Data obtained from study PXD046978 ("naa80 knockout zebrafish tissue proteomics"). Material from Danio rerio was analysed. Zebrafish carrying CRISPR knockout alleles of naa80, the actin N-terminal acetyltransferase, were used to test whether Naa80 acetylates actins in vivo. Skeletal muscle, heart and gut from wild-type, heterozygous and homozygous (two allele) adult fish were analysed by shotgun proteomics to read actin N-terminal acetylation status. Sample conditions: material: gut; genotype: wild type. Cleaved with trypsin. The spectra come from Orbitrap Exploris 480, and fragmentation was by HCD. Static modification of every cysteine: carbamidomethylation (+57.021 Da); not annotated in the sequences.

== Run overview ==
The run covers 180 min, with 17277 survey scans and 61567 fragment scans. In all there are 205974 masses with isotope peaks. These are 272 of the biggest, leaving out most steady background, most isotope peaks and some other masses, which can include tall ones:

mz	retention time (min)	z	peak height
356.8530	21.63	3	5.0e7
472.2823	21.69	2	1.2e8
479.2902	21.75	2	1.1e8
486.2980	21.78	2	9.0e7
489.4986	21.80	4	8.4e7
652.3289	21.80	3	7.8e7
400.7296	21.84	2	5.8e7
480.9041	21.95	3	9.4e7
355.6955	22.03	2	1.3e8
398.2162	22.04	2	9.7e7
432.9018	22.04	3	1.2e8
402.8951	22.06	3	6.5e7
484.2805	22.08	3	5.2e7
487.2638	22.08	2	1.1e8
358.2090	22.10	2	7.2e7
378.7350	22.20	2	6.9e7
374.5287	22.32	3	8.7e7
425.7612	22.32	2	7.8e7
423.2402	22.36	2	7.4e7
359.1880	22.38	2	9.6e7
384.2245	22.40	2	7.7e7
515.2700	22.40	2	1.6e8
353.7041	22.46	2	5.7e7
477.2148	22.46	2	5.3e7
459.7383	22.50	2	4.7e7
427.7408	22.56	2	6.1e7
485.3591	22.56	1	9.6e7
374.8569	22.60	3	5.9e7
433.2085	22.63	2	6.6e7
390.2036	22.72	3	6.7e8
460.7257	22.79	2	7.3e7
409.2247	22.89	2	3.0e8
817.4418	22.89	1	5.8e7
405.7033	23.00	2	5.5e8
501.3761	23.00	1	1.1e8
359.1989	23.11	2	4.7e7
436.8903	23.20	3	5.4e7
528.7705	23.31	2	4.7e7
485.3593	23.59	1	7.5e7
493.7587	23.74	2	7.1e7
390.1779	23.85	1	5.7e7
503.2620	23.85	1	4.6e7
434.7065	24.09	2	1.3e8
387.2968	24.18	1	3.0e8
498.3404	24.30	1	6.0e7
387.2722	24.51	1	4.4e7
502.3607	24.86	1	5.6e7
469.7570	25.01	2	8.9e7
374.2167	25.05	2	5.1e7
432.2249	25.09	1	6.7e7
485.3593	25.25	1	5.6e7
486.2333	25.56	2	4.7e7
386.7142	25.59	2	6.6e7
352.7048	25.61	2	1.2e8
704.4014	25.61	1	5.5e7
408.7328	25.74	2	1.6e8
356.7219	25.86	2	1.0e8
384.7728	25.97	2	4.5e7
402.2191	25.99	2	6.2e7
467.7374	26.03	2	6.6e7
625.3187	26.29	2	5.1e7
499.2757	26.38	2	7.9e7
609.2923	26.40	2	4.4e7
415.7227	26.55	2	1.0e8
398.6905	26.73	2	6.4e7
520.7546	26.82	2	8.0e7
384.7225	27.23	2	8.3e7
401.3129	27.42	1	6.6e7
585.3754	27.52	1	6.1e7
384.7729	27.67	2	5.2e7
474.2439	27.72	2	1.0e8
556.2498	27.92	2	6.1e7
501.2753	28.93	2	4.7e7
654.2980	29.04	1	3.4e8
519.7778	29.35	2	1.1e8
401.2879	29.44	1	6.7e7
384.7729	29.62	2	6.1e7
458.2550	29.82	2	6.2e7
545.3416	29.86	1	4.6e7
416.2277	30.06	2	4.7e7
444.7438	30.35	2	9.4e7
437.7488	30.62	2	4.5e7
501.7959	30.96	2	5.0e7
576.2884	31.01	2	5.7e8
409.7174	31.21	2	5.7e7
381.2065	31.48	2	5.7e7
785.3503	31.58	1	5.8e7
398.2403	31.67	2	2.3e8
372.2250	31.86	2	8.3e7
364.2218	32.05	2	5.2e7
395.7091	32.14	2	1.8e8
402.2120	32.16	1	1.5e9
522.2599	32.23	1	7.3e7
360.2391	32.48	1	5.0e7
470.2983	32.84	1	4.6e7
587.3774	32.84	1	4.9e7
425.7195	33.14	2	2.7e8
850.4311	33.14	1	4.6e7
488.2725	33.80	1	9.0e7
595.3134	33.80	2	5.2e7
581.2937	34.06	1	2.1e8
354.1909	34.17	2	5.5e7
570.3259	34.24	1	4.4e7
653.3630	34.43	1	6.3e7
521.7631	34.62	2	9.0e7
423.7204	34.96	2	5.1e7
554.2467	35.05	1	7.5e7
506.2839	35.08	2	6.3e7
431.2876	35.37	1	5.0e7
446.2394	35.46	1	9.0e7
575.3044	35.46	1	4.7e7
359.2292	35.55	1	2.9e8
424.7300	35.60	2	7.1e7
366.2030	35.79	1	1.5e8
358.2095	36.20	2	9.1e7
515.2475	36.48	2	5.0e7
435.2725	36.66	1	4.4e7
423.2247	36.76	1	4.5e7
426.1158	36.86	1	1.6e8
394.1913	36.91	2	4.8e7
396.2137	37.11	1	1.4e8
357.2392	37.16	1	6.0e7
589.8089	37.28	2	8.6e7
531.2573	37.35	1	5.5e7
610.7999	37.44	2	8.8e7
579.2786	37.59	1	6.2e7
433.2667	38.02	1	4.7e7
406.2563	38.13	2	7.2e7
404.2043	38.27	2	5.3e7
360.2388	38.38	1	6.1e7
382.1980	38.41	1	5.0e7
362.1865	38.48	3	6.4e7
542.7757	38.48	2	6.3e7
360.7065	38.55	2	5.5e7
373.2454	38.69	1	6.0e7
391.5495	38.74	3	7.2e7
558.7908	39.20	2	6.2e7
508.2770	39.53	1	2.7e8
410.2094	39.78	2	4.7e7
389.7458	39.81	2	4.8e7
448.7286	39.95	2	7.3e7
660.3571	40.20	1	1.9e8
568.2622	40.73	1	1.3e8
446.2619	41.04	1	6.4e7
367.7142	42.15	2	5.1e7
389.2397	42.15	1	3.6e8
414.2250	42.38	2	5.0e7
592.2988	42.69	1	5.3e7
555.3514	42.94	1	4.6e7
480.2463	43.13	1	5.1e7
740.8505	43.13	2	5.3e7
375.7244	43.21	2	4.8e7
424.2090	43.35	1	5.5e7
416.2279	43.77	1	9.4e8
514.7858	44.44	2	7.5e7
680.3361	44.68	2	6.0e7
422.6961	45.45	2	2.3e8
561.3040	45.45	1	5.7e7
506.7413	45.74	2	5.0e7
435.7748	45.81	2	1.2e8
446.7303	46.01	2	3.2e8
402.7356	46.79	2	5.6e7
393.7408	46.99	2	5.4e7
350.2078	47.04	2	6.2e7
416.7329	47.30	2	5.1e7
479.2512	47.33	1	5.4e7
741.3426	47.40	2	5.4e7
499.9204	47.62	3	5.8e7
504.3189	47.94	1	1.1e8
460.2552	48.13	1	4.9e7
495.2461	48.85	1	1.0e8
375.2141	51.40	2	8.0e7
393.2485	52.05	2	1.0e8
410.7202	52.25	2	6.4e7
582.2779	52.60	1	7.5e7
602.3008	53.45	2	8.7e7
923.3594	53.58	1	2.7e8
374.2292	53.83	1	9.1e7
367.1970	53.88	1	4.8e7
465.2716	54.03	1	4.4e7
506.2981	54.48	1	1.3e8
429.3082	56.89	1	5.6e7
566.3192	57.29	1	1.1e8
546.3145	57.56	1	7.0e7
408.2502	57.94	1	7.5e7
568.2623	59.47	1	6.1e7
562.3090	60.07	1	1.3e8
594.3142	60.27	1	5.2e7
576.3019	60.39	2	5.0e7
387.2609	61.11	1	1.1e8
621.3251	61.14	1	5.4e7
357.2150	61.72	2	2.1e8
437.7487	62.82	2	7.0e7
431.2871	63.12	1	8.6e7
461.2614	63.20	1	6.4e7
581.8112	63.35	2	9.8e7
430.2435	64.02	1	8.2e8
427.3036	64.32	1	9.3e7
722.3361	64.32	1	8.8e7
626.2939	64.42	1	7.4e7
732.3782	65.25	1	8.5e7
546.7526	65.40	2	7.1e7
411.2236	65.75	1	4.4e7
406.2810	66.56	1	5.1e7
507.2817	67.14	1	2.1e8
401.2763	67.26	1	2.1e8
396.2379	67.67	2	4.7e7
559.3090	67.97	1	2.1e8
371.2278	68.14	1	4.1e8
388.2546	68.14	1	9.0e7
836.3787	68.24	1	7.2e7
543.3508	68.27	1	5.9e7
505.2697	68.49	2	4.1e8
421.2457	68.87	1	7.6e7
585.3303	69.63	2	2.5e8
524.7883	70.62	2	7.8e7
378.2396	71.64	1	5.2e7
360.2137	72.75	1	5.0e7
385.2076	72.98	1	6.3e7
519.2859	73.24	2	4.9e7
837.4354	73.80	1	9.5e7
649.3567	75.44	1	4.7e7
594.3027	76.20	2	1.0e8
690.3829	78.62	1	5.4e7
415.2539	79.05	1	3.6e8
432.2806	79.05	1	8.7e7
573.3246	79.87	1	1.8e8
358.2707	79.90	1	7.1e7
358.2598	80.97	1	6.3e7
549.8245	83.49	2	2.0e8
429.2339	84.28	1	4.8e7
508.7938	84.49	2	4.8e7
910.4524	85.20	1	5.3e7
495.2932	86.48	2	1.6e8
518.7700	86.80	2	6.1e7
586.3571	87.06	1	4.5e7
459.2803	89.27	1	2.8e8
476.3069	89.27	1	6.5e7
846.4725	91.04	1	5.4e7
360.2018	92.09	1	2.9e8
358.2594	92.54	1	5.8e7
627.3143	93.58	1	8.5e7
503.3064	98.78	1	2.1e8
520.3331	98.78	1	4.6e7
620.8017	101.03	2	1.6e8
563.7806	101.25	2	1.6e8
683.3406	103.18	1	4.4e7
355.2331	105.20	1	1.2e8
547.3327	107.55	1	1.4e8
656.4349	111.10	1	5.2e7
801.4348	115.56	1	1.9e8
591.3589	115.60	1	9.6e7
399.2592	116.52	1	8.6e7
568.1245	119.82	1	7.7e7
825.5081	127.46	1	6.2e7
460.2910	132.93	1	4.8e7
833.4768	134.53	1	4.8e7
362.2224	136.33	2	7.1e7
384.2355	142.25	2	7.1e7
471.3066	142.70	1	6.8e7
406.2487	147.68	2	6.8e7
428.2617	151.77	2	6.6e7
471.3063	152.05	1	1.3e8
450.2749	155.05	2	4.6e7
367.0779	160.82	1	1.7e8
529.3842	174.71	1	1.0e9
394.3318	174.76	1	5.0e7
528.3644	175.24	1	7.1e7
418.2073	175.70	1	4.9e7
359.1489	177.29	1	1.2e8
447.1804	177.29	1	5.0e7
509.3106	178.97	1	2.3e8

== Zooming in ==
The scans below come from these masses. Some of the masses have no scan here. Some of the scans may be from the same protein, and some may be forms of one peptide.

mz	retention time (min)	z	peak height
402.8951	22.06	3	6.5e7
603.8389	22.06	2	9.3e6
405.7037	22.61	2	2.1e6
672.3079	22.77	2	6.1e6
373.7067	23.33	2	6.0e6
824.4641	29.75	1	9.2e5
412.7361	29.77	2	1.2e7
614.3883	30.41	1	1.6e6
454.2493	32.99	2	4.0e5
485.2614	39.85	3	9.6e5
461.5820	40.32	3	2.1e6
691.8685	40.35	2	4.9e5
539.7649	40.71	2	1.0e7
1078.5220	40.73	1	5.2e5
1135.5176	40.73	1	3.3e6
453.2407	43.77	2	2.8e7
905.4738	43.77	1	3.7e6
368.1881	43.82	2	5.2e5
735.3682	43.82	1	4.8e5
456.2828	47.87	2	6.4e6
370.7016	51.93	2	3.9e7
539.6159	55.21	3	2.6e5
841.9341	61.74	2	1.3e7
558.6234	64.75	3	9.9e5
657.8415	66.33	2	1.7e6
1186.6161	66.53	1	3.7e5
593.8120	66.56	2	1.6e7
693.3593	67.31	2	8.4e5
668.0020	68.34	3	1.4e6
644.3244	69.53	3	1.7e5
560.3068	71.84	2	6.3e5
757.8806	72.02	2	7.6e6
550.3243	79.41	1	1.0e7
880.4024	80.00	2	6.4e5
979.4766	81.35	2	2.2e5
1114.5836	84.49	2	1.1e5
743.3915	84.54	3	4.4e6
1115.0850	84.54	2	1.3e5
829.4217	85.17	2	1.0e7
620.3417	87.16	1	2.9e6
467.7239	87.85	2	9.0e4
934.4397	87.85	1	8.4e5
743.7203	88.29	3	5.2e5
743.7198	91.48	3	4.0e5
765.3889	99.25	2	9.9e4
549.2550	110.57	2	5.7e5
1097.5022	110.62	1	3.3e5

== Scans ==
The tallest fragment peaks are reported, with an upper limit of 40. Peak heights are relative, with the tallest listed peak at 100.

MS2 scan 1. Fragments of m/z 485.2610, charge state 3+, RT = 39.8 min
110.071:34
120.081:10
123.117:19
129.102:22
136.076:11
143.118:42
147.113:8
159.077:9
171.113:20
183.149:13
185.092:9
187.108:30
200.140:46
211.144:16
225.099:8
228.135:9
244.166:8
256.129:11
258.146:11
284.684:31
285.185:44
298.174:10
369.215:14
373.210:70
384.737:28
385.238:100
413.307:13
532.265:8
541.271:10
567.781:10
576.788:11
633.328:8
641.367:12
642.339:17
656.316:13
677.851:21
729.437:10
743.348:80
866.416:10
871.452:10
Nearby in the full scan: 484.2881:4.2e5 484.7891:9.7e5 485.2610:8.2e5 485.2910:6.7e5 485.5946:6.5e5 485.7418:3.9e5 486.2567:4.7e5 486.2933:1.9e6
Matches: {"VAGASEKDIVHSGLA": "moderate"}
Identified fragments: y13^2+ at 642.34 | y14^2+ at 677.85 | b2 at 171.11 | b3 at 228.14 | b9 at 871.45 | y13-18^2+ at 633.33 | a2 at 143.12 | a3 at 200.14 | SGL internal at 258.15 | imm H at 110.07

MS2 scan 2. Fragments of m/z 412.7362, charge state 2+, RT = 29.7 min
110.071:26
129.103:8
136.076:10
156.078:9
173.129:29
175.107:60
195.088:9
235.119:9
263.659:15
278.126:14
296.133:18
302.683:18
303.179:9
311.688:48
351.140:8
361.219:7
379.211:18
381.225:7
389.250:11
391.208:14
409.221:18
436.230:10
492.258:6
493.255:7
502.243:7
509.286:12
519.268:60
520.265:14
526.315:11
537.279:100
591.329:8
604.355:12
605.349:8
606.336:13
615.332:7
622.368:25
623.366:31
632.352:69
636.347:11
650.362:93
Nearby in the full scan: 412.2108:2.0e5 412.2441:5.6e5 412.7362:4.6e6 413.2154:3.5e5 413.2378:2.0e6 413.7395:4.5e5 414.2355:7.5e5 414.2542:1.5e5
Matches: {"LQHGTIVG": "strong"}
Identified fragments: y2 at 175.11 | b3 at 379.21 | b4 at 436.23 | b5 at 537.28 | b6 at 650.36 | b5-18 at 519.27 | b6-18 at 632.35 | a5 at 509.29 | a6 at 622.37 | HG internal at 195.09 | HGT-18 internal at 278.13 | HGT internal at 296.13 | HGTI internal at 409.22 | imm H at 110.07

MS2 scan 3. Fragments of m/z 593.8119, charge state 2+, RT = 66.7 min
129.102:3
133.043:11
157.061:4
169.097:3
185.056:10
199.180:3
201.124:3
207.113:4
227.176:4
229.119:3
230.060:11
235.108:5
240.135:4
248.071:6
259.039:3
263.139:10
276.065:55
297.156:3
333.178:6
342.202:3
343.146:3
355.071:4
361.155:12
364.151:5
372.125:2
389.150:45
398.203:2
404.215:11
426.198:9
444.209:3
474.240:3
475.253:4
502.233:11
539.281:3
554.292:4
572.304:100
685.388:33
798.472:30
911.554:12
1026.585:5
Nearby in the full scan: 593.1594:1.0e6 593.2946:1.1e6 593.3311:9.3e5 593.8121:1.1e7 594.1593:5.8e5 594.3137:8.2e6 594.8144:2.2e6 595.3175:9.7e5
Matches: {"CDILIPAAGEK": "very strong"}
Identified fragments: y3 at 333.18 | y4 at 404.22 | y5 at 475.25 | y6 at 572.30 | y7 at 685.39 | y8 at 798.47 | y9 at 911.55 | y10 at 1026.59 | b2 at 276.07 | b3 at 389.15 | b4 at 502.23 | y1-18 at 129.10 | y6-18 at 554.29 | a1 at 133.04 | a2 at 248.07 | a3 at 361.16 | a4 at 474.24 | PA internal at 169.10 | IL-28 internal at 199.18 | DI-28 internal at 201.12 | IL internal at 227.18 | DI internal at 229.12 | PAA internal at 240.14 | PAAG internal at 297.16 | DIL internal at 342.20 | PAAGE internal at 426.20

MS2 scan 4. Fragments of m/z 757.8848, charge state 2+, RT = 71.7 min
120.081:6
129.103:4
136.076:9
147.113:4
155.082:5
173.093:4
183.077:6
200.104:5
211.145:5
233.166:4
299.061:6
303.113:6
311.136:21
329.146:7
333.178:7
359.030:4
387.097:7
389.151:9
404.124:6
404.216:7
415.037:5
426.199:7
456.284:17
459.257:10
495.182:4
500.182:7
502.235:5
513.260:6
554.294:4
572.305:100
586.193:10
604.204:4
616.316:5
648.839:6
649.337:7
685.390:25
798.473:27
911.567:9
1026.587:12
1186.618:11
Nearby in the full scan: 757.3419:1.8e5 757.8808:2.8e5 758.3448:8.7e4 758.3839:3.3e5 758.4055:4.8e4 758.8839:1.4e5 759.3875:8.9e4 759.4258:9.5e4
Compared with scan 3, the neutral mass is about 328.15 Da heavier. Shared peaks include scan 3's y3, y4, y6, y7, y8, y9 and y10. Shifted by that mass: scan 3's b2 to 604.20 (b5 here).
Matches: {"EAQCDILIPAAGEK": "very strong"}
Identified fragments: y1 at 147.11 | y3 at 333.18 | y4 at 404.22 | y6 at 572.31 | y7 at 685.39 | y8 at 798.47 | y9 at 911.57 | y9^2+ at 456.28 | y10 at 1026.59 | y11 at 1186.62 | b3 at 329.15 | b5 at 604.20 | y1-18 at 129.10 | y6-18 at 554.29 | y12-18^2+ at 648.84 | b2-18 at 183.08 | b3-18 at 311.14 | b5-18 at 586.19 | a2 at 173.09 | AQ internal at 200.10 | IP internal at 211.15 | CDI internal at 389.15 | QCD internal at 404.12 | PAAGE internal at 426.20 | CDIL internal at 502.24 | y12-18^2+ iso1 at 649.34

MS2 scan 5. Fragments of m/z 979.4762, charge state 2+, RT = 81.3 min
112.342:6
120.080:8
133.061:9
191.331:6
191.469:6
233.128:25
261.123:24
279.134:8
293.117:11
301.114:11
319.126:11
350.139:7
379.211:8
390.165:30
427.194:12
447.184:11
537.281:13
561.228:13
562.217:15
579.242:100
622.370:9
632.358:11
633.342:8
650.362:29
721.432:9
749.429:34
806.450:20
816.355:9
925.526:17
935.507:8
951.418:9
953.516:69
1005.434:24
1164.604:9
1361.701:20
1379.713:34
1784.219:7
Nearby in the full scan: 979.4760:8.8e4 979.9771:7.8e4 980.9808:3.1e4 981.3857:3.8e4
Relative to scan 2, the neutral mass is about 1133.48 Da heavier. Recurring here: scan 2's b3, b5 and b6.
Matches: {"LQHGTIVGFPNSQPYEGN": "very strong"}
Identified fragments: y1 at 133.06 | y3 at 319.13 | y5 at 579.24 | y9 at 1005.43 | b3 at 379.21 | b5 at 537.28 | b6 at 650.36 | b7 at 749.43 | b8 at 806.45 | b9 at 953.52 | b11 at 1164.60 | b13 at 1379.71 | y3-18 at 301.11 | y5-18 at 561.23 | y5-17 at 562.22 | b6-18 at 632.36 | b6-17 at 633.34 | b9-18 at 935.51 | b13-18 at 1361.70 | a6 at 622.37 | a7 at 721.43 | a9 at 925.53 | PY-28 internal at 233.13 | PY internal at 261.12 | PYE internal at 390.17 | PNSQ internal at 427.19 | imm F at 120.08

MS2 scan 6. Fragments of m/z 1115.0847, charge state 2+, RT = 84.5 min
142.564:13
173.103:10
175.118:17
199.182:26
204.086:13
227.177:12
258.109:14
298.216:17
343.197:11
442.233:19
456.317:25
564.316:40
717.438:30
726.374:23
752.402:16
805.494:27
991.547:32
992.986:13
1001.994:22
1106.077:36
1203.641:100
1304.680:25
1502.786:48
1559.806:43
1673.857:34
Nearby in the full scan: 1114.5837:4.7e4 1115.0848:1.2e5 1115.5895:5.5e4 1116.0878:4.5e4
Matches: {"IIAEGANGPTTPDADKIFIER via the M+1 peak": "very strong"}
Identified fragments: y1 at 175.12 | y4 at 564.32 | y6 at 805.49 | y8 at 991.55 | y10 at 1203.64 | y11 at 1304.68 | y13 at 1502.79 | y14 at 1559.81 | y15 at 1673.86 | b2 at 227.18 | b3 at 298.22 | b8 at 726.37 | y19-17^2+ at 992.99 | a2 at 199.18 | parent-17^2+ at 1106.08 | AEG internal at 258.11

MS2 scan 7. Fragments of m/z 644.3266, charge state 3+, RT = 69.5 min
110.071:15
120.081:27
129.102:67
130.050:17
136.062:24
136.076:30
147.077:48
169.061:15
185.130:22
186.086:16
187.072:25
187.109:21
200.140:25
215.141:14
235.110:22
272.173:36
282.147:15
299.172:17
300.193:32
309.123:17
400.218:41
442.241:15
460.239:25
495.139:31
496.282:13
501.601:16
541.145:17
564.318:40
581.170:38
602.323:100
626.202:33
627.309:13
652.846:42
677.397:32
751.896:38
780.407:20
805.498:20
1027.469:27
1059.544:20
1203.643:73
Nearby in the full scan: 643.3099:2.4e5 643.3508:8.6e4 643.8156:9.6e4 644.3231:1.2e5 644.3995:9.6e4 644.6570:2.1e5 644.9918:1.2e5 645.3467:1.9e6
Matches: {"EGANGPTTPDADKIFIER": "strong"}
Identified fragments: y4 at 564.32 | y5 at 677.40 | y6 at 805.50 | y8^2+ at 496.28 | y10 at 1203.64 | y10^2+ at 602.32 | y11^2+ at 652.85 | y13^2+ at 751.90 | y14^2+ at 780.41 | b2 at 187.07 | y3-17 at 400.22 | b2-18 at 169.06 | AN internal at 186.09 | imm F at 120.08

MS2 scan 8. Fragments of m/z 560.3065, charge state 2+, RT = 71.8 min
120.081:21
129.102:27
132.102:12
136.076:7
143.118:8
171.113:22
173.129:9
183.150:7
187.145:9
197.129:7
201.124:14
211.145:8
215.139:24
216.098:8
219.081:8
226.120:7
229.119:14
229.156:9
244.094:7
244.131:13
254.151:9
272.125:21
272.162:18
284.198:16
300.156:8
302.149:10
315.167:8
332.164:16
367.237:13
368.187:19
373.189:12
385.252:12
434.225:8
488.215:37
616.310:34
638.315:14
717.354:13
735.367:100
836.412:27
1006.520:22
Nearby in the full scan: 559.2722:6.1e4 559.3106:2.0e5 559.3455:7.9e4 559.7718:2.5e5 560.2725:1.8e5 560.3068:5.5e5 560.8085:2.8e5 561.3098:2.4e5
Matches: {"LGLTPGFADKT": "very strong"}
Identified fragments: y4 at 434.23 | y6 at 638.32 | y7 at 735.37 | y7^2+ at 368.19 | y8 at 836.41 | y10 at 1006.52 | b2 at 171.11 | b3 at 284.20 | y7-18 at 717.35 | b4-18 at 367.24 | a2 at 143.12 | LT-28 internal at 187.15 | LT-18 internal at 197.13 | LT internal at 215.14 | DK internal at 244.13 | GLT-18 internal at 254.15 | GLT internal at 272.16 | PGF internal at 302.15 | ADK internal at 315.17 | PGFA internal at 373.19 | PGFAD internal at 488.22 | PGFADK internal at 616.31 | imm F at 120.08

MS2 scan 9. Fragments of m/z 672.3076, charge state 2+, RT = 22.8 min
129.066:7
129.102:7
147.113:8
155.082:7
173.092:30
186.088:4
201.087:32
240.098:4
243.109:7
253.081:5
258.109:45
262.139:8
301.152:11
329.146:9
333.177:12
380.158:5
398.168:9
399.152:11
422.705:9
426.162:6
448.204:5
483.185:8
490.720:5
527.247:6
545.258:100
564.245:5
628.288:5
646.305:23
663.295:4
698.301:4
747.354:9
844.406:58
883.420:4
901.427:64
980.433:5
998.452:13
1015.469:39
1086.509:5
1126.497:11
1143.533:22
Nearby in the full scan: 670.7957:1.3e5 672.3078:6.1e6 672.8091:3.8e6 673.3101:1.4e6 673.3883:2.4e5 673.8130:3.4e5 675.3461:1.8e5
Matches: {"AEGANGPTTPDADK": "very strong"}
Identified fragments: y1 at 147.11 | y2 at 262.14 | y3 at 333.18 | y4 at 448.20 | y5 at 545.26 | y6 at 646.31 | y7 at 747.35 | y8 at 844.41 | y8^2+ at 422.71 | y9 at 901.43 | y10 at 1015.47 | y11 at 1086.51 | y12 at 1143.53 | b2 at 201.09 | b3 at 258.11 | b4 at 329.15 | y1-18 at 129.10 | y5-18 at 527.25 | y6-18 at 628.29 | y9-18 at 883.42 | y10-17 at 998.45 | y12-17 at 1126.50 | b3-18 at 240.10 | b5-17 at 426.16 | b6-17 at 483.19 | a2 at 173.09 | a4 at 301.15 | GA internal at 129.07 | GP internal at 155.08 | AN internal at 186.09 | GAN internal at 243.11 | PDAD internal at 399.15

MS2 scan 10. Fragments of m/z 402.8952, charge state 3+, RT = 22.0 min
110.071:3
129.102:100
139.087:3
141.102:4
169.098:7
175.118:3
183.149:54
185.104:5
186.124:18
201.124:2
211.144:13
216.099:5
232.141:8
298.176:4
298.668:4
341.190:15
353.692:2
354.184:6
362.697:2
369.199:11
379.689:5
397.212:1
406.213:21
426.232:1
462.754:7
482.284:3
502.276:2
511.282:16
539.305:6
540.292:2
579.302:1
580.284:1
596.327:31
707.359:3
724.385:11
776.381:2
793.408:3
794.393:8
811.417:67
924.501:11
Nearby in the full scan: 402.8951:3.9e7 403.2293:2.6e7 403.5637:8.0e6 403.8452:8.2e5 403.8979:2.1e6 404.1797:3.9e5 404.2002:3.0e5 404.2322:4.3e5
Matches: {"GKPISQGGIHGR": "very strong"}
Identified fragments: y1 at 175.12 | y2 at 232.14 | y3 at 369.20 | y3^2+ at 185.10 | y4 at 482.28 | y5 at 539.31 | y6 at 596.33 | y6^2+ at 298.67 | y7 at 724.39 | y7^2+ at 362.70 | y8 at 811.42 | y8^2+ at 406.21 | y9 at 924.50 | y9^2+ at 462.75 | y10^2+ at 511.28 | y10^3+ at 341.19 | b2 at 186.12 | y6-17 at 579.30 | y7-17 at 707.36 | y7-17^2+ at 354.18 | y8-18 at 793.41 | y8-17 at 794.39 | y10-18^2+ at 502.28 | b2-17 at 169.10 | PI-28 internal at 183.15 | IS internal at 201.12 | PI internal at 211.14 | SQ internal at 216.10 | PIS internal at 298.18 | PISQ internal at 426.23 | imm H at 110.07

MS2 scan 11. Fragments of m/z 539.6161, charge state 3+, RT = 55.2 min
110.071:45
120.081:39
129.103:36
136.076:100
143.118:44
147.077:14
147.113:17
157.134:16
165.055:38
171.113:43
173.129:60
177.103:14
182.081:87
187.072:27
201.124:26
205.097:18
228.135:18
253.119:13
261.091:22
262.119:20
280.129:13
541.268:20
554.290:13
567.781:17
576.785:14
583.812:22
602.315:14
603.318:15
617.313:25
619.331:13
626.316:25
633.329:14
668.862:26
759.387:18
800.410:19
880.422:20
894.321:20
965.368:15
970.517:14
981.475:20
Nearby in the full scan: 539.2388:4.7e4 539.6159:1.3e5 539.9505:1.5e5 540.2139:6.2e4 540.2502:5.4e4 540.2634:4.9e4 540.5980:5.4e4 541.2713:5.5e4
Matches: {"VAGASEKDIVHSGLAY": "very strong"}
Identified fragments: y1 at 182.08 | y2 at 253.12 | y15^2+ at 759.39 | b2 at 171.11 | b3 at 228.14 | b10 at 970.52 | b11^2+ at 554.29 | b13^2+ at 626.32 | b13-18^2+ at 617.31 | a2 at 143.12 | imm H at 110.07 | imm Y at 136.08

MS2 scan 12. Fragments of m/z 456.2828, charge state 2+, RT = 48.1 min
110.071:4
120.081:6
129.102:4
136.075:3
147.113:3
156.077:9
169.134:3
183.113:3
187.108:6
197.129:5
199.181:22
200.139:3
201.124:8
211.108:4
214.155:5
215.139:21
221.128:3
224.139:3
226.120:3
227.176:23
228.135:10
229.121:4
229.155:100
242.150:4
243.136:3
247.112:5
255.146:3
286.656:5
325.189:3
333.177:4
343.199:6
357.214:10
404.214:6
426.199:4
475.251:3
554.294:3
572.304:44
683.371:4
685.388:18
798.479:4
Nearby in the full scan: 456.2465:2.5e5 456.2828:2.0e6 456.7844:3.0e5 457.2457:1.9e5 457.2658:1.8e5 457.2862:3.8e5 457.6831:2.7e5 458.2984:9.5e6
Compared with scan 3, the neutral mass is about 275.06 Da lighter. Shared peaks include scan 3's y3, y4, y5, y6, y7 and y8. Shifted by that mass: scan 3's b4 to 227.18 (b2 here).
Matches: {"ILIPAAGEK": "very strong"}
Identified fragments: y1 at 147.11 | y3 at 333.18 | y4 at 404.21 | y5 at 475.25 | y6 at 572.30 | y6^2+ at 286.66 | y7 at 685.39 | y7^2+ at 343.20 | y8 at 798.48 | b2 at 227.18 | y1-18 at 129.10 | y5-18^2+ at 229.12 | y6-18 at 554.29 | a2 at 199.18 | PAAGE internal at 426.20

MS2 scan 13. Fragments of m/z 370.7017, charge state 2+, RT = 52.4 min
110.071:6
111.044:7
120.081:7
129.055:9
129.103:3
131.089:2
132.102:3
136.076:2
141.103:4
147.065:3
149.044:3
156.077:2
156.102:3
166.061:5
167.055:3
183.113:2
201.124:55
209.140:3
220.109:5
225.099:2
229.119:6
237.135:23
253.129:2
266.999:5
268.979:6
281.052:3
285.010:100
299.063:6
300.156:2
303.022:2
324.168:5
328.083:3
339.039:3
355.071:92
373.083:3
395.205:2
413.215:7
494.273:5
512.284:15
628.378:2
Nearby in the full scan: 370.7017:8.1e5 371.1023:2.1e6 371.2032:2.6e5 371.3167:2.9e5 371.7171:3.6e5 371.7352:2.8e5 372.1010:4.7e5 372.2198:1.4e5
Matches: {"DIVHSGL": "weak"}
Identified fragments: y1 at 132.10 | y4 at 413.22 | y5 at 512.28 | b2 at 229.12 | y4-18 at 395.21 | y5-18 at 494.27 | a2 at 201.12 | VHS internal at 324.17 | imm H at 110.07

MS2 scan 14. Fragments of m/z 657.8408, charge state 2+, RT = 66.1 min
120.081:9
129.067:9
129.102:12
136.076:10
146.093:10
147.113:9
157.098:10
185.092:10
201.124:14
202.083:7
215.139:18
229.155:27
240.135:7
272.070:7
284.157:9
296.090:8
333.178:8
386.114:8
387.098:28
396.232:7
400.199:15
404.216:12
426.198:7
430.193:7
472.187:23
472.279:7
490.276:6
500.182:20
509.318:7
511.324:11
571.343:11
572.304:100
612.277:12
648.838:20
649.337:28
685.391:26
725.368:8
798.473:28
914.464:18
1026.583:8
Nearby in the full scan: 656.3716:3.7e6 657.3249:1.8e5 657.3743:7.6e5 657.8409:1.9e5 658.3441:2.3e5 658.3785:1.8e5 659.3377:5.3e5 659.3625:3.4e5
Against scan 3, the neutral mass is about 128.06 Da heavier. Shared peaks include that scan's y3, y4, y6, y7, y8 and y10.
Matches: {"QCDILIPAAGEK": "very strong"}
Identified fragments: y1 at 147.11 | y3 at 333.18 | y4 at 404.22 | y6 at 572.30 | y7 at 685.39 | y8 at 798.47 | y10 at 1026.58 | y1-18 at 129.10 | b2-17 at 272.07 | b3-18 at 386.11 | b3-17 at 387.10 | b4-17 at 500.18 | b5-18 at 612.28 | b6-18 at 725.37 | parent-18^2+ at 648.84 | AG internal at 129.07 | PAA internal at 240.14 | PAAGE internal at 426.20 | parent-18^2+ iso1 at 649.34

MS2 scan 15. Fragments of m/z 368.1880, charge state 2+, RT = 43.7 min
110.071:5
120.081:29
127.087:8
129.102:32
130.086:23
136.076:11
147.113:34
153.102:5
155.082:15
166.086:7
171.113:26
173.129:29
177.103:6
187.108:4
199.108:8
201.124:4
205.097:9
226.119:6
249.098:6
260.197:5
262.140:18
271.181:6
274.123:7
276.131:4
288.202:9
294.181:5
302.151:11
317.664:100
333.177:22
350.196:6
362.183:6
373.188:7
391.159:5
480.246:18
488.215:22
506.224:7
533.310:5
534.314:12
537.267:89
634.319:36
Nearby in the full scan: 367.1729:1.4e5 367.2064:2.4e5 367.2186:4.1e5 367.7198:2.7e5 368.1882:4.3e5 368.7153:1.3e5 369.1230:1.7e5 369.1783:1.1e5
Matches: {"TPGFADK": "very strong"}
Identified fragments: y1 at 147.11 | y2 at 262.14 | y3 at 333.18 | y4 at 480.25 | y5 at 537.27 | y6 at 634.32 | y6^2+ at 317.66 | b2 at 199.11 | y1-18 at 129.10 | y1-17 at 130.09 | a2 at 171.11 | PG-28 internal at 127.09 | PG internal at 155.08 | GF-28 internal at 177.10 | GF internal at 205.10 | PGF internal at 302.15 | PGFA internal at 373.19 | GFAD internal at 391.16 | PGFAD internal at 488.22 | imm F at 120.08

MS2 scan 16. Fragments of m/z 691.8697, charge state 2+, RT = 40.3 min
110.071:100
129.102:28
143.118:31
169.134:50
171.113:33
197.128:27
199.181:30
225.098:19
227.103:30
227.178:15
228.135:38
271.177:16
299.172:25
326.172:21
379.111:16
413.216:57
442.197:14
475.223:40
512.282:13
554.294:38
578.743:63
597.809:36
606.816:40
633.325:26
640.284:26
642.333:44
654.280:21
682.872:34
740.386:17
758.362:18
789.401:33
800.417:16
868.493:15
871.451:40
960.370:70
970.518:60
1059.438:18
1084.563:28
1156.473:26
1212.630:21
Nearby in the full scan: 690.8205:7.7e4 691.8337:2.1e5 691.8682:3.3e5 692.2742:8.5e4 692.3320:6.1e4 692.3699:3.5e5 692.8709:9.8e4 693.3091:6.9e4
Compared with scan 11, this peptide measures about 234.10 Da lighter. Recurring here: scan 11's b2, b3, b10 and b11^2+. Moved by the same mass, divided by the ion's charge: that scan's y15^2+ to 642.33 (y13^2+ here).
Matches: {"VAGASEKDIVHSGL": "very strong"}
Identified fragments: y4 at 413.22 | y5 at 512.28 | y7 at 740.39 | y8 at 868.49 | y10 at 1084.56 | y12 at 1212.63 | y12^2+ at 606.82 | y13^2+ at 642.33 | b2 at 171.11 | b3 at 228.14 | b4 at 299.17 | b8 at 758.36 | b9 at 871.45 | b10 at 970.52 | b11^2+ at 554.29 | b12^2+ at 597.81 | y13-18^2+ at 633.33 | a2 at 143.12 | a4 at 271.18 | parent-18^2+ at 682.87 | HS internal at 225.10 | imm H at 110.07

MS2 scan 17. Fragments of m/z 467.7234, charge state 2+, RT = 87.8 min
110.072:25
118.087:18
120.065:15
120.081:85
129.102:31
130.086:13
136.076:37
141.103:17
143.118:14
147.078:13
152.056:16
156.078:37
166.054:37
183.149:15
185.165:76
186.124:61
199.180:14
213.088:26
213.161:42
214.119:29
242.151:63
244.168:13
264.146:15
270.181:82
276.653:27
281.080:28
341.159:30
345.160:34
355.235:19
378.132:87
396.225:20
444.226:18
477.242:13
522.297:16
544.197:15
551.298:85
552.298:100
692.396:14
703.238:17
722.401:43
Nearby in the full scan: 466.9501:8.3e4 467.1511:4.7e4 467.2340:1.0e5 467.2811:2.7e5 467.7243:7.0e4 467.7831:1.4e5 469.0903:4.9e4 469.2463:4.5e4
Matches: {"NVMVIPDM[+15.9949]": "very strong"}
Identified fragments: y1 at 166.05 | y2 at 281.08 | y3 at 378.13 | b2 at 214.12 | b3 at 345.16 | b4 at 444.23 | a2 at 186.12

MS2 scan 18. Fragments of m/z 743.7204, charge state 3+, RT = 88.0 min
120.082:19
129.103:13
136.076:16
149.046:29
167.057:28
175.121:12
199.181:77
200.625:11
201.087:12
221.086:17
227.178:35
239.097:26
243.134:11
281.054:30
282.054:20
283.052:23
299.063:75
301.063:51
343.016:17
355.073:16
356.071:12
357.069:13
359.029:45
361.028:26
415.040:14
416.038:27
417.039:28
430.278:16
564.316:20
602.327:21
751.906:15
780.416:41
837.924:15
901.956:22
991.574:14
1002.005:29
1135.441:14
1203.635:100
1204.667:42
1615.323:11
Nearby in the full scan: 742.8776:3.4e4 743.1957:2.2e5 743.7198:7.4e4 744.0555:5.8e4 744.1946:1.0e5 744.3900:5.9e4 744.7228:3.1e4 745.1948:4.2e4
Compared with scan 7, the neutral mass is about 298.18 Da heavier. Recurring here: that scan's y4, y10, y10^2+, y13^2+ and y14^2+.
Matches: {"IIAEGAN[+0.9840]GPTTPDADKIFIER": "strong"}
Identified fragments: y1 at 175.12 | y4 at 564.32 | y8 at 991.57 | y10 at 1203.64 | y10^2+ at 602.33 | y13^2+ at 751.91 | y14^2+ at 780.42 | y15^2+ at 837.92 | y17^2+ at 901.96 | y19^2+ at 1002.01 | b2 at 227.18 | a2 at 199.18 | imm F at 120.08

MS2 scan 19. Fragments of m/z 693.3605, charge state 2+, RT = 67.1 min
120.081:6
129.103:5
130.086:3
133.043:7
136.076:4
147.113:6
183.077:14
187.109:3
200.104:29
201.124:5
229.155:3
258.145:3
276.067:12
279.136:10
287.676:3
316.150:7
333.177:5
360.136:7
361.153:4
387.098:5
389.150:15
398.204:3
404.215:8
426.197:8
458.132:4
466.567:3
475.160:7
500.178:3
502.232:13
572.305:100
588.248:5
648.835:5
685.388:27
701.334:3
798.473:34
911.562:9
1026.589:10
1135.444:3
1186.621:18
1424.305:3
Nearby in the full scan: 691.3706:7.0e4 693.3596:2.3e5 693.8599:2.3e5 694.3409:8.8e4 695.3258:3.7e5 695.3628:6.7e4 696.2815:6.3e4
Compared with scan 14, this peptide measures about 71.04 Da heavier. Recurring here: that scan's y1, y3, y4, y6, y7, y8 and y10.
Matches: {"AQCDILIPAAGEK": "very strong"}
Identified fragments: y1 at 147.11 | y3 at 333.18 | y4 at 404.22 | y6 at 572.31 | y7 at 685.39 | y8 at 798.47 | y9 at 911.56 | y10 at 1026.59 | y11 at 1186.62 | b2 at 200.10 | b3 at 360.14 | b4 at 475.16 | b5 at 588.25 | b6 at 701.33 | y1-18 at 129.10 | y1-17 at 130.09 | y2-18 at 258.15 | y3-17 at 316.15 | y12-18^2+ at 648.84 | b2-17 at 183.08 | b4-17 at 458.13 | CD internal at 276.07 | CDI internal at 389.15 | PAAGE internal at 426.20 | CDIL internal at 502.23 | imm C(cam) at 133.04

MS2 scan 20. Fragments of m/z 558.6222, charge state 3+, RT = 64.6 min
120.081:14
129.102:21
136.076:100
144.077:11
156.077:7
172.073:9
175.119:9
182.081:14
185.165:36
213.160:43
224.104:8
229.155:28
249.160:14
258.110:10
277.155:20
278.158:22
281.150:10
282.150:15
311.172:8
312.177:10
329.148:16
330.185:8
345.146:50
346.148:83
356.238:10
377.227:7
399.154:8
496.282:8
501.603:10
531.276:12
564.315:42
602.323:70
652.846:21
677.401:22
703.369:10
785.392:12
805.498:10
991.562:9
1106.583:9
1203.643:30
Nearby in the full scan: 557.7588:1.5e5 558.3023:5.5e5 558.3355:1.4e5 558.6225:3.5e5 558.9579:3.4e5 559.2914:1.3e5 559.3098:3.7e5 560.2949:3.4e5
Compared with scan 7, this peptide measures about 257.11 Da lighter. The peaks in common include that scan's y4, y5, y6, y8^2+, y10, y10^2+ and y11^2+.
Matches: {"NGPTTPDADKIFIER": "very strong"}
Identified fragments: y1 at 175.12 | y4 at 564.32 | y5 at 677.40 | y6 at 805.50 | y8 at 991.56 | y8^2+ at 496.28 | y9 at 1106.58 | y10 at 1203.64 | y10^2+ at 602.32 | y11^2+ at 652.85 | y12^2+ at 703.37 | y13^3+ at 501.60 | b2 at 172.07 | a2 at 144.08 | PDAD internal at 399.15 | imm F at 120.08

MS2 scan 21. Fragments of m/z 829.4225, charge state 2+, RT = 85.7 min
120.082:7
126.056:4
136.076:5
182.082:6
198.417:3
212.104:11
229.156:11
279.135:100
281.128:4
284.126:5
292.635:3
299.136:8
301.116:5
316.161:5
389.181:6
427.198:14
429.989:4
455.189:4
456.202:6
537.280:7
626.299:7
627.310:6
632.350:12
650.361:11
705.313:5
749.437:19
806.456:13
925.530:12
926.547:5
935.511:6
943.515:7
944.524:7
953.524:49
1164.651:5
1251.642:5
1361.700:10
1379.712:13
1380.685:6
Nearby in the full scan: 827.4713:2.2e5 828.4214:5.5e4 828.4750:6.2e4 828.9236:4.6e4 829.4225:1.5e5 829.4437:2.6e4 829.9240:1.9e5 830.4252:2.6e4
Relative to scan 5, this peptide measures about 300.11 Da lighter. The peaks in common include scan 5's b5, b6, b7, b8, b9 and b13. Moved by the same mass: scan 5's y5 to 279.14 (y2 here).
Matches: {"LQHGTIVGFPNSQPY": "very strong"}
Identified fragments: y1 at 182.08 | y2 at 279.14 | b5 at 537.28 | b6 at 650.36 | b7 at 749.44 | b8 at 806.46 | b9 at 953.52 | b12 at 1251.64 | b13 at 1379.71 | y3-18 at 389.18 | b6-18 at 632.35 | b9-18 at 935.51 | b13-18 at 1361.70 | a9 at 925.53 | PN internal at 212.10 | PNS-18 internal at 281.13 | PNS internal at 299.14 | PNSQ internal at 427.20 | imm F at 120.08 | imm Y at 136.08

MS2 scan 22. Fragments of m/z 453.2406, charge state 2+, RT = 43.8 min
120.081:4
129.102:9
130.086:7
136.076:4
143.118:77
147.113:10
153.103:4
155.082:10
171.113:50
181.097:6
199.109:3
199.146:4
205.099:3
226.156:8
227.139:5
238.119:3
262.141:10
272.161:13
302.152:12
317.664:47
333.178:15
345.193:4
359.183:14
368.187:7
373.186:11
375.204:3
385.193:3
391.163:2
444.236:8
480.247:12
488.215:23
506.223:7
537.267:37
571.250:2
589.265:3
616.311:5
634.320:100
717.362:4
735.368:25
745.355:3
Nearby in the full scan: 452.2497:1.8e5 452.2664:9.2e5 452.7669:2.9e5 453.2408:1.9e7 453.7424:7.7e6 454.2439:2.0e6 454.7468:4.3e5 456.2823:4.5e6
Compared with scan 15, this peptide measures about 170.11 Da heavier. Shared peaks include scan 15's y1, y2, y3, y4, y5, y6 and y6^2+.
Matches: {"GLTPGFADK": "very strong"}
Identified fragments: y1 at 147.11 | y2 at 262.14 | y3 at 333.18 | y4 at 480.25 | y5 at 537.27 | y6 at 634.32 | y6^2+ at 317.66 | y7 at 735.37 | y7^2+ at 368.19 | b2 at 171.11 | b3 at 272.16 | y1-18 at 129.10 | y1-17 at 130.09 | y6-18 at 616.31 | y7-18 at 717.36 | y7-18^2+ at 359.18 | b2-18 at 153.10 | a2 at 143.12 | parent-18^2+ at 444.24 | PG internal at 155.08 | TP-18 internal at 181.10 | TP internal at 199.11 | GF internal at 205.10 | PGF internal at 302.15 | PGFA internal at 373.19 | GFAD internal at 391.16 | PGFAD internal at 488.22 | imm F at 120.08

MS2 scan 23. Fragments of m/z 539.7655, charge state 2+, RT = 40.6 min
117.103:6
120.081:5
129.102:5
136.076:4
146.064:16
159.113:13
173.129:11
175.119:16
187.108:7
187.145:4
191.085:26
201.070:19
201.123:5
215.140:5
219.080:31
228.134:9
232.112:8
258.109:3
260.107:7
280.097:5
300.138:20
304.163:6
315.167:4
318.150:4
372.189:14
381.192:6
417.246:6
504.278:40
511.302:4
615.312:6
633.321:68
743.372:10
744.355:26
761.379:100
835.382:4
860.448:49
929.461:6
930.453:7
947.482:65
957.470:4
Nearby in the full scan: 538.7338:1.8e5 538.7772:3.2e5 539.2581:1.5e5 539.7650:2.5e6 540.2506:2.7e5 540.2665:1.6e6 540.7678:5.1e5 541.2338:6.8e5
Matches: {"MSVQESLER": "very strong"}
Identified fragments: y1 at 175.12 | y2 at 304.16 | y3 at 417.25 | y4 at 504.28 | y5 at 633.32 | y6 at 761.38 | y6^2+ at 381.19 | y7 at 860.45 | y8 at 947.48 | b2 at 219.08 | b3 at 318.15 | y5-18 at 615.31 | y6-18 at 743.37 | y6-17 at 744.36 | y6-18^2+ at 372.19 | y8-17 at 930.45 | b2-18 at 201.07 | b3-18 at 300.14 | a2 at 191.09 | SV-28 internal at 159.11 | SL-28 internal at 173.13 | SV internal at 187.11 | SL internal at 201.12 | VQ internal at 228.13 | QE internal at 258.11 | SVQ internal at 315.17

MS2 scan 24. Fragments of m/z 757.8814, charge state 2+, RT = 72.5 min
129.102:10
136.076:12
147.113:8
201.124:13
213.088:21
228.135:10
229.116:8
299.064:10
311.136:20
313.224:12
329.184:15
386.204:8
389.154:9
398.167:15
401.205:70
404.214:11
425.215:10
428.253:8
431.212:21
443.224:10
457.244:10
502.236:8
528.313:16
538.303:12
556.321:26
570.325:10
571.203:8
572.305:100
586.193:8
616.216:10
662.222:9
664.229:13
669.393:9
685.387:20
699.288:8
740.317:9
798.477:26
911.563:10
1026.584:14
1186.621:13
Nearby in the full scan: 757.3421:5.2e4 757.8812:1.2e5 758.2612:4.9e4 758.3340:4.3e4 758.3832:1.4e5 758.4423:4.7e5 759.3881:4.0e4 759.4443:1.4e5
The same precursor as scan 4. Shared peaks include scan 4's y1, y4, y6, y7, y8, y9, y10 and y11.
Matches: {"EAQCDILIPAAGEK": "very strong"}
Identified fragments: y1 at 147.11 | y4 at 404.21 | y6 at 572.31 | y7 at 685.39 | y8 at 798.48 | y9 at 911.56 | y10 at 1026.58 | y11 at 1186.62 | y1-18 at 129.10 | y4-18 at 386.20 | y5-18 at 457.24 | b3-18 at 311.14 | b5-18 at 586.19 | b6-18 at 699.29 | CDIL internal at 502.24

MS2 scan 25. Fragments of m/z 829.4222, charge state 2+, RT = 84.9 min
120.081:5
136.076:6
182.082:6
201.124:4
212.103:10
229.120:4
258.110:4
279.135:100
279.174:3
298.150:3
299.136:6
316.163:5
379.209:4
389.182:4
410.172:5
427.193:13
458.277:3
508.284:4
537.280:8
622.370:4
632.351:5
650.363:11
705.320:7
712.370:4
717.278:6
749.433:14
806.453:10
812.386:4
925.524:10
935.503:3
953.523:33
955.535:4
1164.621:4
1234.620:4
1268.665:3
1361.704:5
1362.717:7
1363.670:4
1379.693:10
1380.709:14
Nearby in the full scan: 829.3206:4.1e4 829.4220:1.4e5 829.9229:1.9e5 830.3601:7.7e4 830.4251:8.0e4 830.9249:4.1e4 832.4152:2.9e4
Same precursor as scan 21. The peaks in common include that scan's b5, b6, b7, b8, b9, y1 and y2.
Matches: {"LQHGTIVGFPNSQPY": "very strong"}
Identified fragments: y1 at 182.08 | y2 at 279.14 | y6 at 705.32 | b3 at 379.21 | b5 at 537.28 | b6 at 650.36 | b7 at 749.43 | b8 at 806.45 | b9 at 953.52 | b11 at 1164.62 | y3-18 at 389.18 | b6-18 at 632.35 | b9-18 at 935.50 | b12-17 at 1234.62 | b13-18 at 1361.70 | a6 at 622.37 | a9 at 925.52 | PN internal at 212.10 | PNS internal at 299.14 | PNSQ internal at 427.19 | imm F at 120.08 | imm Y at 136.08 | b13-18 iso1 at 1362.72

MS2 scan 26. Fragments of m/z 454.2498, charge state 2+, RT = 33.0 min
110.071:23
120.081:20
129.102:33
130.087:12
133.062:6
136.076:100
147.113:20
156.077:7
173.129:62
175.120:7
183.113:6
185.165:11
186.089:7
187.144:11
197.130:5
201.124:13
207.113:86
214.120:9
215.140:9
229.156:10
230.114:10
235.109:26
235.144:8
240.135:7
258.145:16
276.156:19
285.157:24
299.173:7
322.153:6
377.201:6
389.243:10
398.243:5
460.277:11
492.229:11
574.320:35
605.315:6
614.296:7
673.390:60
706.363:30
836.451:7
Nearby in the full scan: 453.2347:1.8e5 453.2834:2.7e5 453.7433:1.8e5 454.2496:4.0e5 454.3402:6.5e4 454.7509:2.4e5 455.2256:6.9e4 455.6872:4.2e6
Matches: {"AYVNAIEK": "very strong"}
Identified fragments: y1 at 147.11 | y2 at 276.16 | y3 at 389.24 | y4 at 460.28 | y5 at 574.32 | y6 at 673.39 | y7 at 836.45 | b2 at 235.11 | y1-18 at 129.10 | y1-17 at 130.09 | y2-18 at 258.15 | a2 at 207.11 | NA internal at 186.09 | VN internal at 214.12 | VNA internal at 285.16 | NAI internal at 299.17 | VNAI internal at 398.24 | imm Y at 136.08

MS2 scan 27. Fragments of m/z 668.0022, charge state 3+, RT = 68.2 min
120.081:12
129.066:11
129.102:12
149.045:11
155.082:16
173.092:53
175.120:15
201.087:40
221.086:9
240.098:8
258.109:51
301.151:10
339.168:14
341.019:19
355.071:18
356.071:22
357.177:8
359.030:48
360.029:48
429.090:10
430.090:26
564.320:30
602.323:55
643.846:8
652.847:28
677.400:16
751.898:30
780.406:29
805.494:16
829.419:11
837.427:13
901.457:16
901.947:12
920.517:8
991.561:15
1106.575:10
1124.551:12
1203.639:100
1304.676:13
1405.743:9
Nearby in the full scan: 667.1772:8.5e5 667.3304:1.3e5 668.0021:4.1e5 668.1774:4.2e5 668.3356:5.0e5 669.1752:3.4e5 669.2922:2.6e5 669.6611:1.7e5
Compared with scan 7, this peptide measures about 71.03 Da heavier. Recurring here: that scan's y4, y5, y6, y10, y10^2+, y11^2+, y13^2+ and y14^2+.
Matches: {"AEGANGPTTPDADKIFIER": "very strong"}
Identified fragments: y1 at 175.12 | y4 at 564.32 | y5 at 677.40 | y6 at 805.49 | y7 at 920.52 | y8 at 991.56 | y9 at 1106.58 | y10 at 1203.64 | y10^2+ at 602.32 | y11 at 1304.68 | y11^2+ at 652.85 | y12 at 1405.74 | y13^2+ at 751.90 | y14^2+ at 780.41 | y15^2+ at 837.43 | y17^2+ at 901.46 | b2 at 201.09 | b3 at 258.11 | y11-18^2+ at 643.85 | b3-18 at 240.10 | a2 at 173.09 | GA internal at 129.07 | GP internal at 155.08 | GPTT internal at 357.18 | imm F at 120.08

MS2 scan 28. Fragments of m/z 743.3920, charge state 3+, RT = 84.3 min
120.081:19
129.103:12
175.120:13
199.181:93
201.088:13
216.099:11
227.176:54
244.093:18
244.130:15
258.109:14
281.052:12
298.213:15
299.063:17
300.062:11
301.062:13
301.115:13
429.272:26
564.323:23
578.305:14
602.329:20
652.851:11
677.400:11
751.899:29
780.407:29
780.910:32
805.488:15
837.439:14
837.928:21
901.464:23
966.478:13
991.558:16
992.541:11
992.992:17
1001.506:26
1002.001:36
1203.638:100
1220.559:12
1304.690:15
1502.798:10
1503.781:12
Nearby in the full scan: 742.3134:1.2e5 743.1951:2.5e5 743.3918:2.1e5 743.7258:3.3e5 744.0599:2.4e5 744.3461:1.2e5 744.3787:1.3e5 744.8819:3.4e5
Compared with scan 18, the neutral mass is about 0.99 Da lighter. Shared peaks include that scan's b2, y1, y4, y8, y10, y10^2+, y13^2+ and y14^2+. Moved by the same mass, divided by the ion's charge: that scan's y15^2+ to 837.44, y17^2+ to 901.46, y19^2+ to 1001.51.
Matches: {"IIAEGANGPTTPDADKIFIER": "very strong"}
Identified fragments: y1 at 175.12 | y4 at 564.32 | y5 at 677.40 | y6 at 805.49 | y8 at 991.56 | y10 at 1203.64 | y10^2+ at 602.33 | y11 at 1304.69 | y11^2+ at 652.85 | y13 at 1502.80 | y13^2+ at 751.90 | y14^2+ at 780.41 | y15^2+ at 837.44 | y17^2+ at 901.46 | y19^2+ at 1001.51 | b2 at 227.18 | b3 at 298.21 | y19-17^2+ at 992.99 | a2 at 199.18 | AE internal at 201.09 | DK internal at 244.13 | AEG internal at 258.11 | imm F at 120.08 | y14^2+ iso1 at 780.91 | y19^2+ iso1 at 1002.00

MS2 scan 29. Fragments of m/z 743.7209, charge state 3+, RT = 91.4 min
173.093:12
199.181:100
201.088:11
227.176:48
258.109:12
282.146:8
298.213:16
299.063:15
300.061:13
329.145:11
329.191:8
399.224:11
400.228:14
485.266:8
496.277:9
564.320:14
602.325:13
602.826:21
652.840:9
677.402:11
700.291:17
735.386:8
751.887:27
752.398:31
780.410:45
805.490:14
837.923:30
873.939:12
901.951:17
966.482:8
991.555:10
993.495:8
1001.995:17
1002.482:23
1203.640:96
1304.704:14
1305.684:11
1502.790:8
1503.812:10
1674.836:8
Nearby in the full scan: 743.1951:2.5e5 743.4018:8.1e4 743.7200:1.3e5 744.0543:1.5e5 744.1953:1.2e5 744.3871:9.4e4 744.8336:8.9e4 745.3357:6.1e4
Same precursor as scan 18, but 3 min later. Shared peaks include that scan's y4, y8, y10, y10^2+, y14^2+, y15^2+, y17^2+ and y19^2+.
Matches: {"IIAEGAN[+0.9840]GPTTPDADKIFIER": "very strong"}
Identified fragments: y4 at 564.32 | y5 at 677.40 | y6 at 805.49 | y8 at 991.56 | y8^2+ at 496.28 | y10 at 1203.64 | y10^2+ at 602.33 | y11 at 1304.70 | y11^2+ at 652.84 | y13 at 1502.79 | y13^2+ at 751.89 | y14^2+ at 780.41 | y15 at 1674.84 | y15^2+ at 837.92 | y17^2+ at 901.95 | y18^2+ at 966.48 | y19^2+ at 1002.00 | b2 at 227.18 | b3 at 298.21 | a2 at 199.18 | AE-28 internal at 173.09 | AE internal at 201.09 | AEG internal at 258.11 | AEGA internal at 329.15

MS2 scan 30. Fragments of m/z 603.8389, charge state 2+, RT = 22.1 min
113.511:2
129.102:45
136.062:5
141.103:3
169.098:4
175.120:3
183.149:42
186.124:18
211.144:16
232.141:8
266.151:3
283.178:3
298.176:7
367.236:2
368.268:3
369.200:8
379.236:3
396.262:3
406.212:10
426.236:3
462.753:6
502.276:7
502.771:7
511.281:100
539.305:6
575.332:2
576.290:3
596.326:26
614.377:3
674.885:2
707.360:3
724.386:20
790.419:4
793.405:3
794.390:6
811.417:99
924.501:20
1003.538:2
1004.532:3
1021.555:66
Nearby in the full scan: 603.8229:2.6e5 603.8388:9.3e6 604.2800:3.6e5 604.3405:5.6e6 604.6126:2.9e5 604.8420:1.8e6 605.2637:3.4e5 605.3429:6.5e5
Same neutral mass as scan 10, in a different charge state and at about the same time. The peaks in common include scan 10's y5, y6, y7, y8, y8^2+, y9, y9^2+ and y10^2+.
Matches: {"GKPISQGGIHGR": "very strong"}
Identified fragments: y1 at 175.12 | y2 at 232.14 | y3 at 369.20 | y5 at 539.31 | y6 at 596.33 | y7 at 724.39 | y8 at 811.42 | y8^2+ at 406.21 | y9 at 924.50 | y9^2+ at 462.75 | y10 at 1021.56 | y10^2+ at 511.28 | y11^2+ at 575.33 | b2 at 186.12 | b3 at 283.18 | b4 at 396.26 | y7-17 at 707.36 | y8-18 at 793.41 | y8-17 at 794.39 | y10-18 at 1003.54 | y10-17 at 1004.53 | y10-18^2+ at 502.28 | y10-17^2+ at 502.77 | b2-17 at 169.10 | b3-17 at 266.15 | b4-17 at 379.24 | a4 at 368.27 | PI-28 internal at 183.15 | PI internal at 211.14 | PIS internal at 298.18 | PISQ internal at 426.24

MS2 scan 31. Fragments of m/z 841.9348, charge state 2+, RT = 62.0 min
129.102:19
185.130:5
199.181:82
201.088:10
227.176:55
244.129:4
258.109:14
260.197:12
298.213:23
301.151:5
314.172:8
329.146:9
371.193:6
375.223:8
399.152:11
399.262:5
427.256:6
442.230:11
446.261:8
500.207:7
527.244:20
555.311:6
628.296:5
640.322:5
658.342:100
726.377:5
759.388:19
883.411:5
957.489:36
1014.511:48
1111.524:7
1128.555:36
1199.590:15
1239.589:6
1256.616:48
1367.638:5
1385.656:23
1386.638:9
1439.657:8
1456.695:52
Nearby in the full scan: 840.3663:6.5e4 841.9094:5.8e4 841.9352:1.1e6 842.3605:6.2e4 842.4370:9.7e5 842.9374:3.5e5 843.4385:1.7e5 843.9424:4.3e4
Compared with scan 28, this peptide measures about 545.30 Da lighter. Shared peaks include that scan's b2 and b3. Moved by the same mass: that scan's y6 to 260.20 (y2 here), y8 to 446.26 (y4 here), y10 to 658.34 (y6 here), y11 to 759.39 (y7 here), y13 to 957.49 (y9 here).
Matches: {"IIAEGANGPTTPDADKI": "very strong"}
Identified fragments: y2 at 260.20 | y3 at 375.22 | y4 at 446.26 | y6 at 658.34 | y7 at 759.39 | y9 at 957.49 | y10 at 1014.51 | y11 at 1128.56 | y12 at 1199.59 | y13 at 1256.62 | y14 at 1385.66 | y15 at 1456.70 | b2 at 227.18 | b3 at 298.21 | b4 at 427.26 | b6 at 555.31 | b8 at 726.38 | y11-17 at 1111.52 | y13-17 at 1239.59 | y14-18 at 1367.64 | y15-17 at 1439.66 | a2 at 199.18 | a4 at 399.26 | IA internal at 185.13 | AE internal at 201.09 | DK internal at 244.13 | AEG internal at 258.11 | IAE internal at 314.17 | AEGA internal at 329.15 | IAEG internal at 371.19 | PDAD internal at 399.15 | PDADK internal at 527.24

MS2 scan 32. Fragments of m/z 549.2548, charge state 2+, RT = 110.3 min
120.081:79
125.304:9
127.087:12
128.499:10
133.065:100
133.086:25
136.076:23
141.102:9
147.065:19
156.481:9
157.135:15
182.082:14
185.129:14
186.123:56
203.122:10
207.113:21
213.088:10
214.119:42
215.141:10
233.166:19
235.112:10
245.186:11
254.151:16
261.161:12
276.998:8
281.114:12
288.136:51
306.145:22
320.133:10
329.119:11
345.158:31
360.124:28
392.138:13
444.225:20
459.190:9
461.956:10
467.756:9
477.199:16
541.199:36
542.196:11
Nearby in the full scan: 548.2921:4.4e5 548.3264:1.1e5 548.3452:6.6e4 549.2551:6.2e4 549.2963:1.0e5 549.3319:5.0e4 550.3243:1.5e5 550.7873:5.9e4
Compared with scan 17, the neutral mass is about 163.06 Da heavier. The peaks in common include that scan's b2, b3 and b4. Shifted by that mass: scan 17's y1 to 329.12 (y2 here), y3 to 541.20 (y4 here).
Matches: {"NVMVIPDM[+15.9949]Y": "very strong"}
Identified fragments: y1 at 182.08 | y2 at 329.12 | y4 at 541.20 | b2 at 214.12 | b3 at 345.16 | b4 at 444.23 | y4-64 at 477.20 | a2 at 186.12 | PDM[+15.9949] internal at 360.12 | imm Y at 136.08

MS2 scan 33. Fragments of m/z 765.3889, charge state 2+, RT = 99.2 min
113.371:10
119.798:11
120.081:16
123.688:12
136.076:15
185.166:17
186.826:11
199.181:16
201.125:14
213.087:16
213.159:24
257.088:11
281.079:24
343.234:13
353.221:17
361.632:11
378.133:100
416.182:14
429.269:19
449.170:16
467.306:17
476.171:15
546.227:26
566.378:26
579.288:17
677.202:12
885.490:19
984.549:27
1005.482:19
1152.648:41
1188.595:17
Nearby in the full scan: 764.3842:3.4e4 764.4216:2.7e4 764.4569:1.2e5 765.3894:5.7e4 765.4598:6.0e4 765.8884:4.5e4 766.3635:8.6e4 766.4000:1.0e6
Matches: {"KGFIGPGIDVPAPDM[+15.9949]": "strong"}
Identified fragments: y2 at 281.08 | y3 at 378.13 | y4 at 449.17 | y5 at 546.23 | b9 at 885.49 | b10 at 984.55 | b12 at 1152.65 | PD internal at 213.09 | imm F at 120.08

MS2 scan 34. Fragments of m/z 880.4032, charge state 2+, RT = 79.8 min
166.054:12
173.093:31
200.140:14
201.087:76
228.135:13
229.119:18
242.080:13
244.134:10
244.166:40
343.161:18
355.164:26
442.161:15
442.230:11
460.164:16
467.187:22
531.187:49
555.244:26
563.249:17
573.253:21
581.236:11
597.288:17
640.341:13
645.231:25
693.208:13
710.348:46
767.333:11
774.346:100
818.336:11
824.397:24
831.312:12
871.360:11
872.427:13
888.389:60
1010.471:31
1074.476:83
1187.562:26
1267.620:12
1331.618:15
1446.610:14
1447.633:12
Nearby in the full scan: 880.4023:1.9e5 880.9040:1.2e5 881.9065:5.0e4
Matches: {"AEIDGSIWNPNGM[+15.9949]DPK": "very strong"}
Identified fragments: y2 at 244.17 | y5 at 563.25 | y7 at 774.35 | y8 at 888.39 | y9 at 1074.48 | y10 at 1187.56 | y12 at 1331.62 | b2 at 201.09 | b6 at 573.25 | b8 at 872.43 | y4-64 at 442.23 | y7-64 at 710.35 | y8-17 at 871.36 | y9-64 at 1010.47 | b6-18 at 555.24 | a2 at 173.09 | ID internal at 229.12 | PNGM[+15.9949]D internal at 531.19

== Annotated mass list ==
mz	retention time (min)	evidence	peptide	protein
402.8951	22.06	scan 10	GKPISQGGIHGR	glud1b
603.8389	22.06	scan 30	GKPISQGGIHGR	glud1b
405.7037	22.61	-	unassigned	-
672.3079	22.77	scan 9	AEGANGPTTPDADK	glud1b
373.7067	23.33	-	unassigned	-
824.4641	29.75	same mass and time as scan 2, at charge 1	LQHGTIVG	glud1b
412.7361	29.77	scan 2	LQHGTIVG	glud1b
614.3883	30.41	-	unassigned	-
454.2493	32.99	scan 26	AYVNAIEK	glud1b
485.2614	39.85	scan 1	VAGASEKDIVHSGLA (uncertain)	glud1b, if the peptide is right
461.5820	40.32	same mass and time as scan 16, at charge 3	VAGASEKDIVHSGL	glud1b
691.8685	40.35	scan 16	VAGASEKDIVHSGL	glud1b
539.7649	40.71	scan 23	MSVQESLER	glud1b
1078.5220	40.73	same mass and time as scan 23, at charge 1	MSVQESLER	glud1b
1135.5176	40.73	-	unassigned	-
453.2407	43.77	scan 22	GLTPGFADK	glud1b
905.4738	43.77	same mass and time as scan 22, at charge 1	GLTPGFADK	glud1b
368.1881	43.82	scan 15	TPGFADK	glud1b
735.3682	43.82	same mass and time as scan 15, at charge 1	TPGFADK	glud1b
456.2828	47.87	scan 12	ILIPAAGEK	glud1b
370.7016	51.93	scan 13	DIVHSGL (uncertain)	glud1b, if the peptide is right
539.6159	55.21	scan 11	VAGASEKDIVHSGLAY	glud1b
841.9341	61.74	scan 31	IIAEGANGPTTPDADKI	glud1b
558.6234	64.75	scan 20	NGPTTPDADKIFIER	glud1b
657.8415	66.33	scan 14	QCDILIPAAGEK	glud1b
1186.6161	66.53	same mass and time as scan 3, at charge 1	CDILIPAAGEK	glud1b
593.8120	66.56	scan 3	CDILIPAAGEK	glud1b
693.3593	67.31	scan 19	AQCDILIPAAGEK	glud1b
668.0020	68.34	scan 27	AEGANGPTTPDADKIFIER	glud1b
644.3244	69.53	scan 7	EGANGPTTPDADKIFIER	glud1b
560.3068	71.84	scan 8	LGLTPGFADKT	glud1b
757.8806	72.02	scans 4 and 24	EAQCDILIPAAGEK	glud1b
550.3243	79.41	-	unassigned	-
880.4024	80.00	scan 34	AEIDGSIWNPNGM[+15.9949]DPK	glud1b
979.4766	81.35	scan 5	LQHGTIVGFPNSQPYEGN	glud1b
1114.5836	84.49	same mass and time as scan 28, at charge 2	IIAEGANGPTTPDADKIFIER	glud1b
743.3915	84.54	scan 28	IIAEGANGPTTPDADKIFIER	glud1b
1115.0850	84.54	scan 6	IIAEGANGPTTPDADKIFIER via the M+1 peak	glud1b
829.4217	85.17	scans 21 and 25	LQHGTIVGFPNSQPY	glud1b
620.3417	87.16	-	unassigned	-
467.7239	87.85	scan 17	NVMVIPDM[+15.9949]	glud1b
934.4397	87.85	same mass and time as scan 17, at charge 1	NVMVIPDM[+15.9949]	glud1b
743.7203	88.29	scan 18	IIAEGAN[+0.9840]GPTTPDADKIFIER	glud1b
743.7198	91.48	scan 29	IIAEGAN[+0.9840]GPTTPDADKIFIER	glud1b
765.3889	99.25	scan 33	KGFIGPGIDVPAPDM[+15.9949]	glud1b
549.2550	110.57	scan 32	NVMVIPDM[+15.9949]Y	glud1b
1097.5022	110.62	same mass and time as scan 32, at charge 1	NVMVIPDM[+15.9949]Y	glud1b

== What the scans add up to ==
- Scans 2, 3, 4, 5, 6, 7, 8, 9, 10, 11, 12, 14, 15, 16, 17, 18, 19, 20, 21, 22, 23, 24, 25, 26, 27, 28, 29, 30, 31, 32, 33 and 34: 26 peptides of glutamate dehydrogenase [NAD(P)(+)] (glud1b, Q6P3L9). These scans cover residues 196-210, 241-252, 277-287, 315-330, 337-354, 357-370, 384-413, 452-460, 481-496 and 522-529 of its 542 residues. Scans 1 and 13 may belong here too.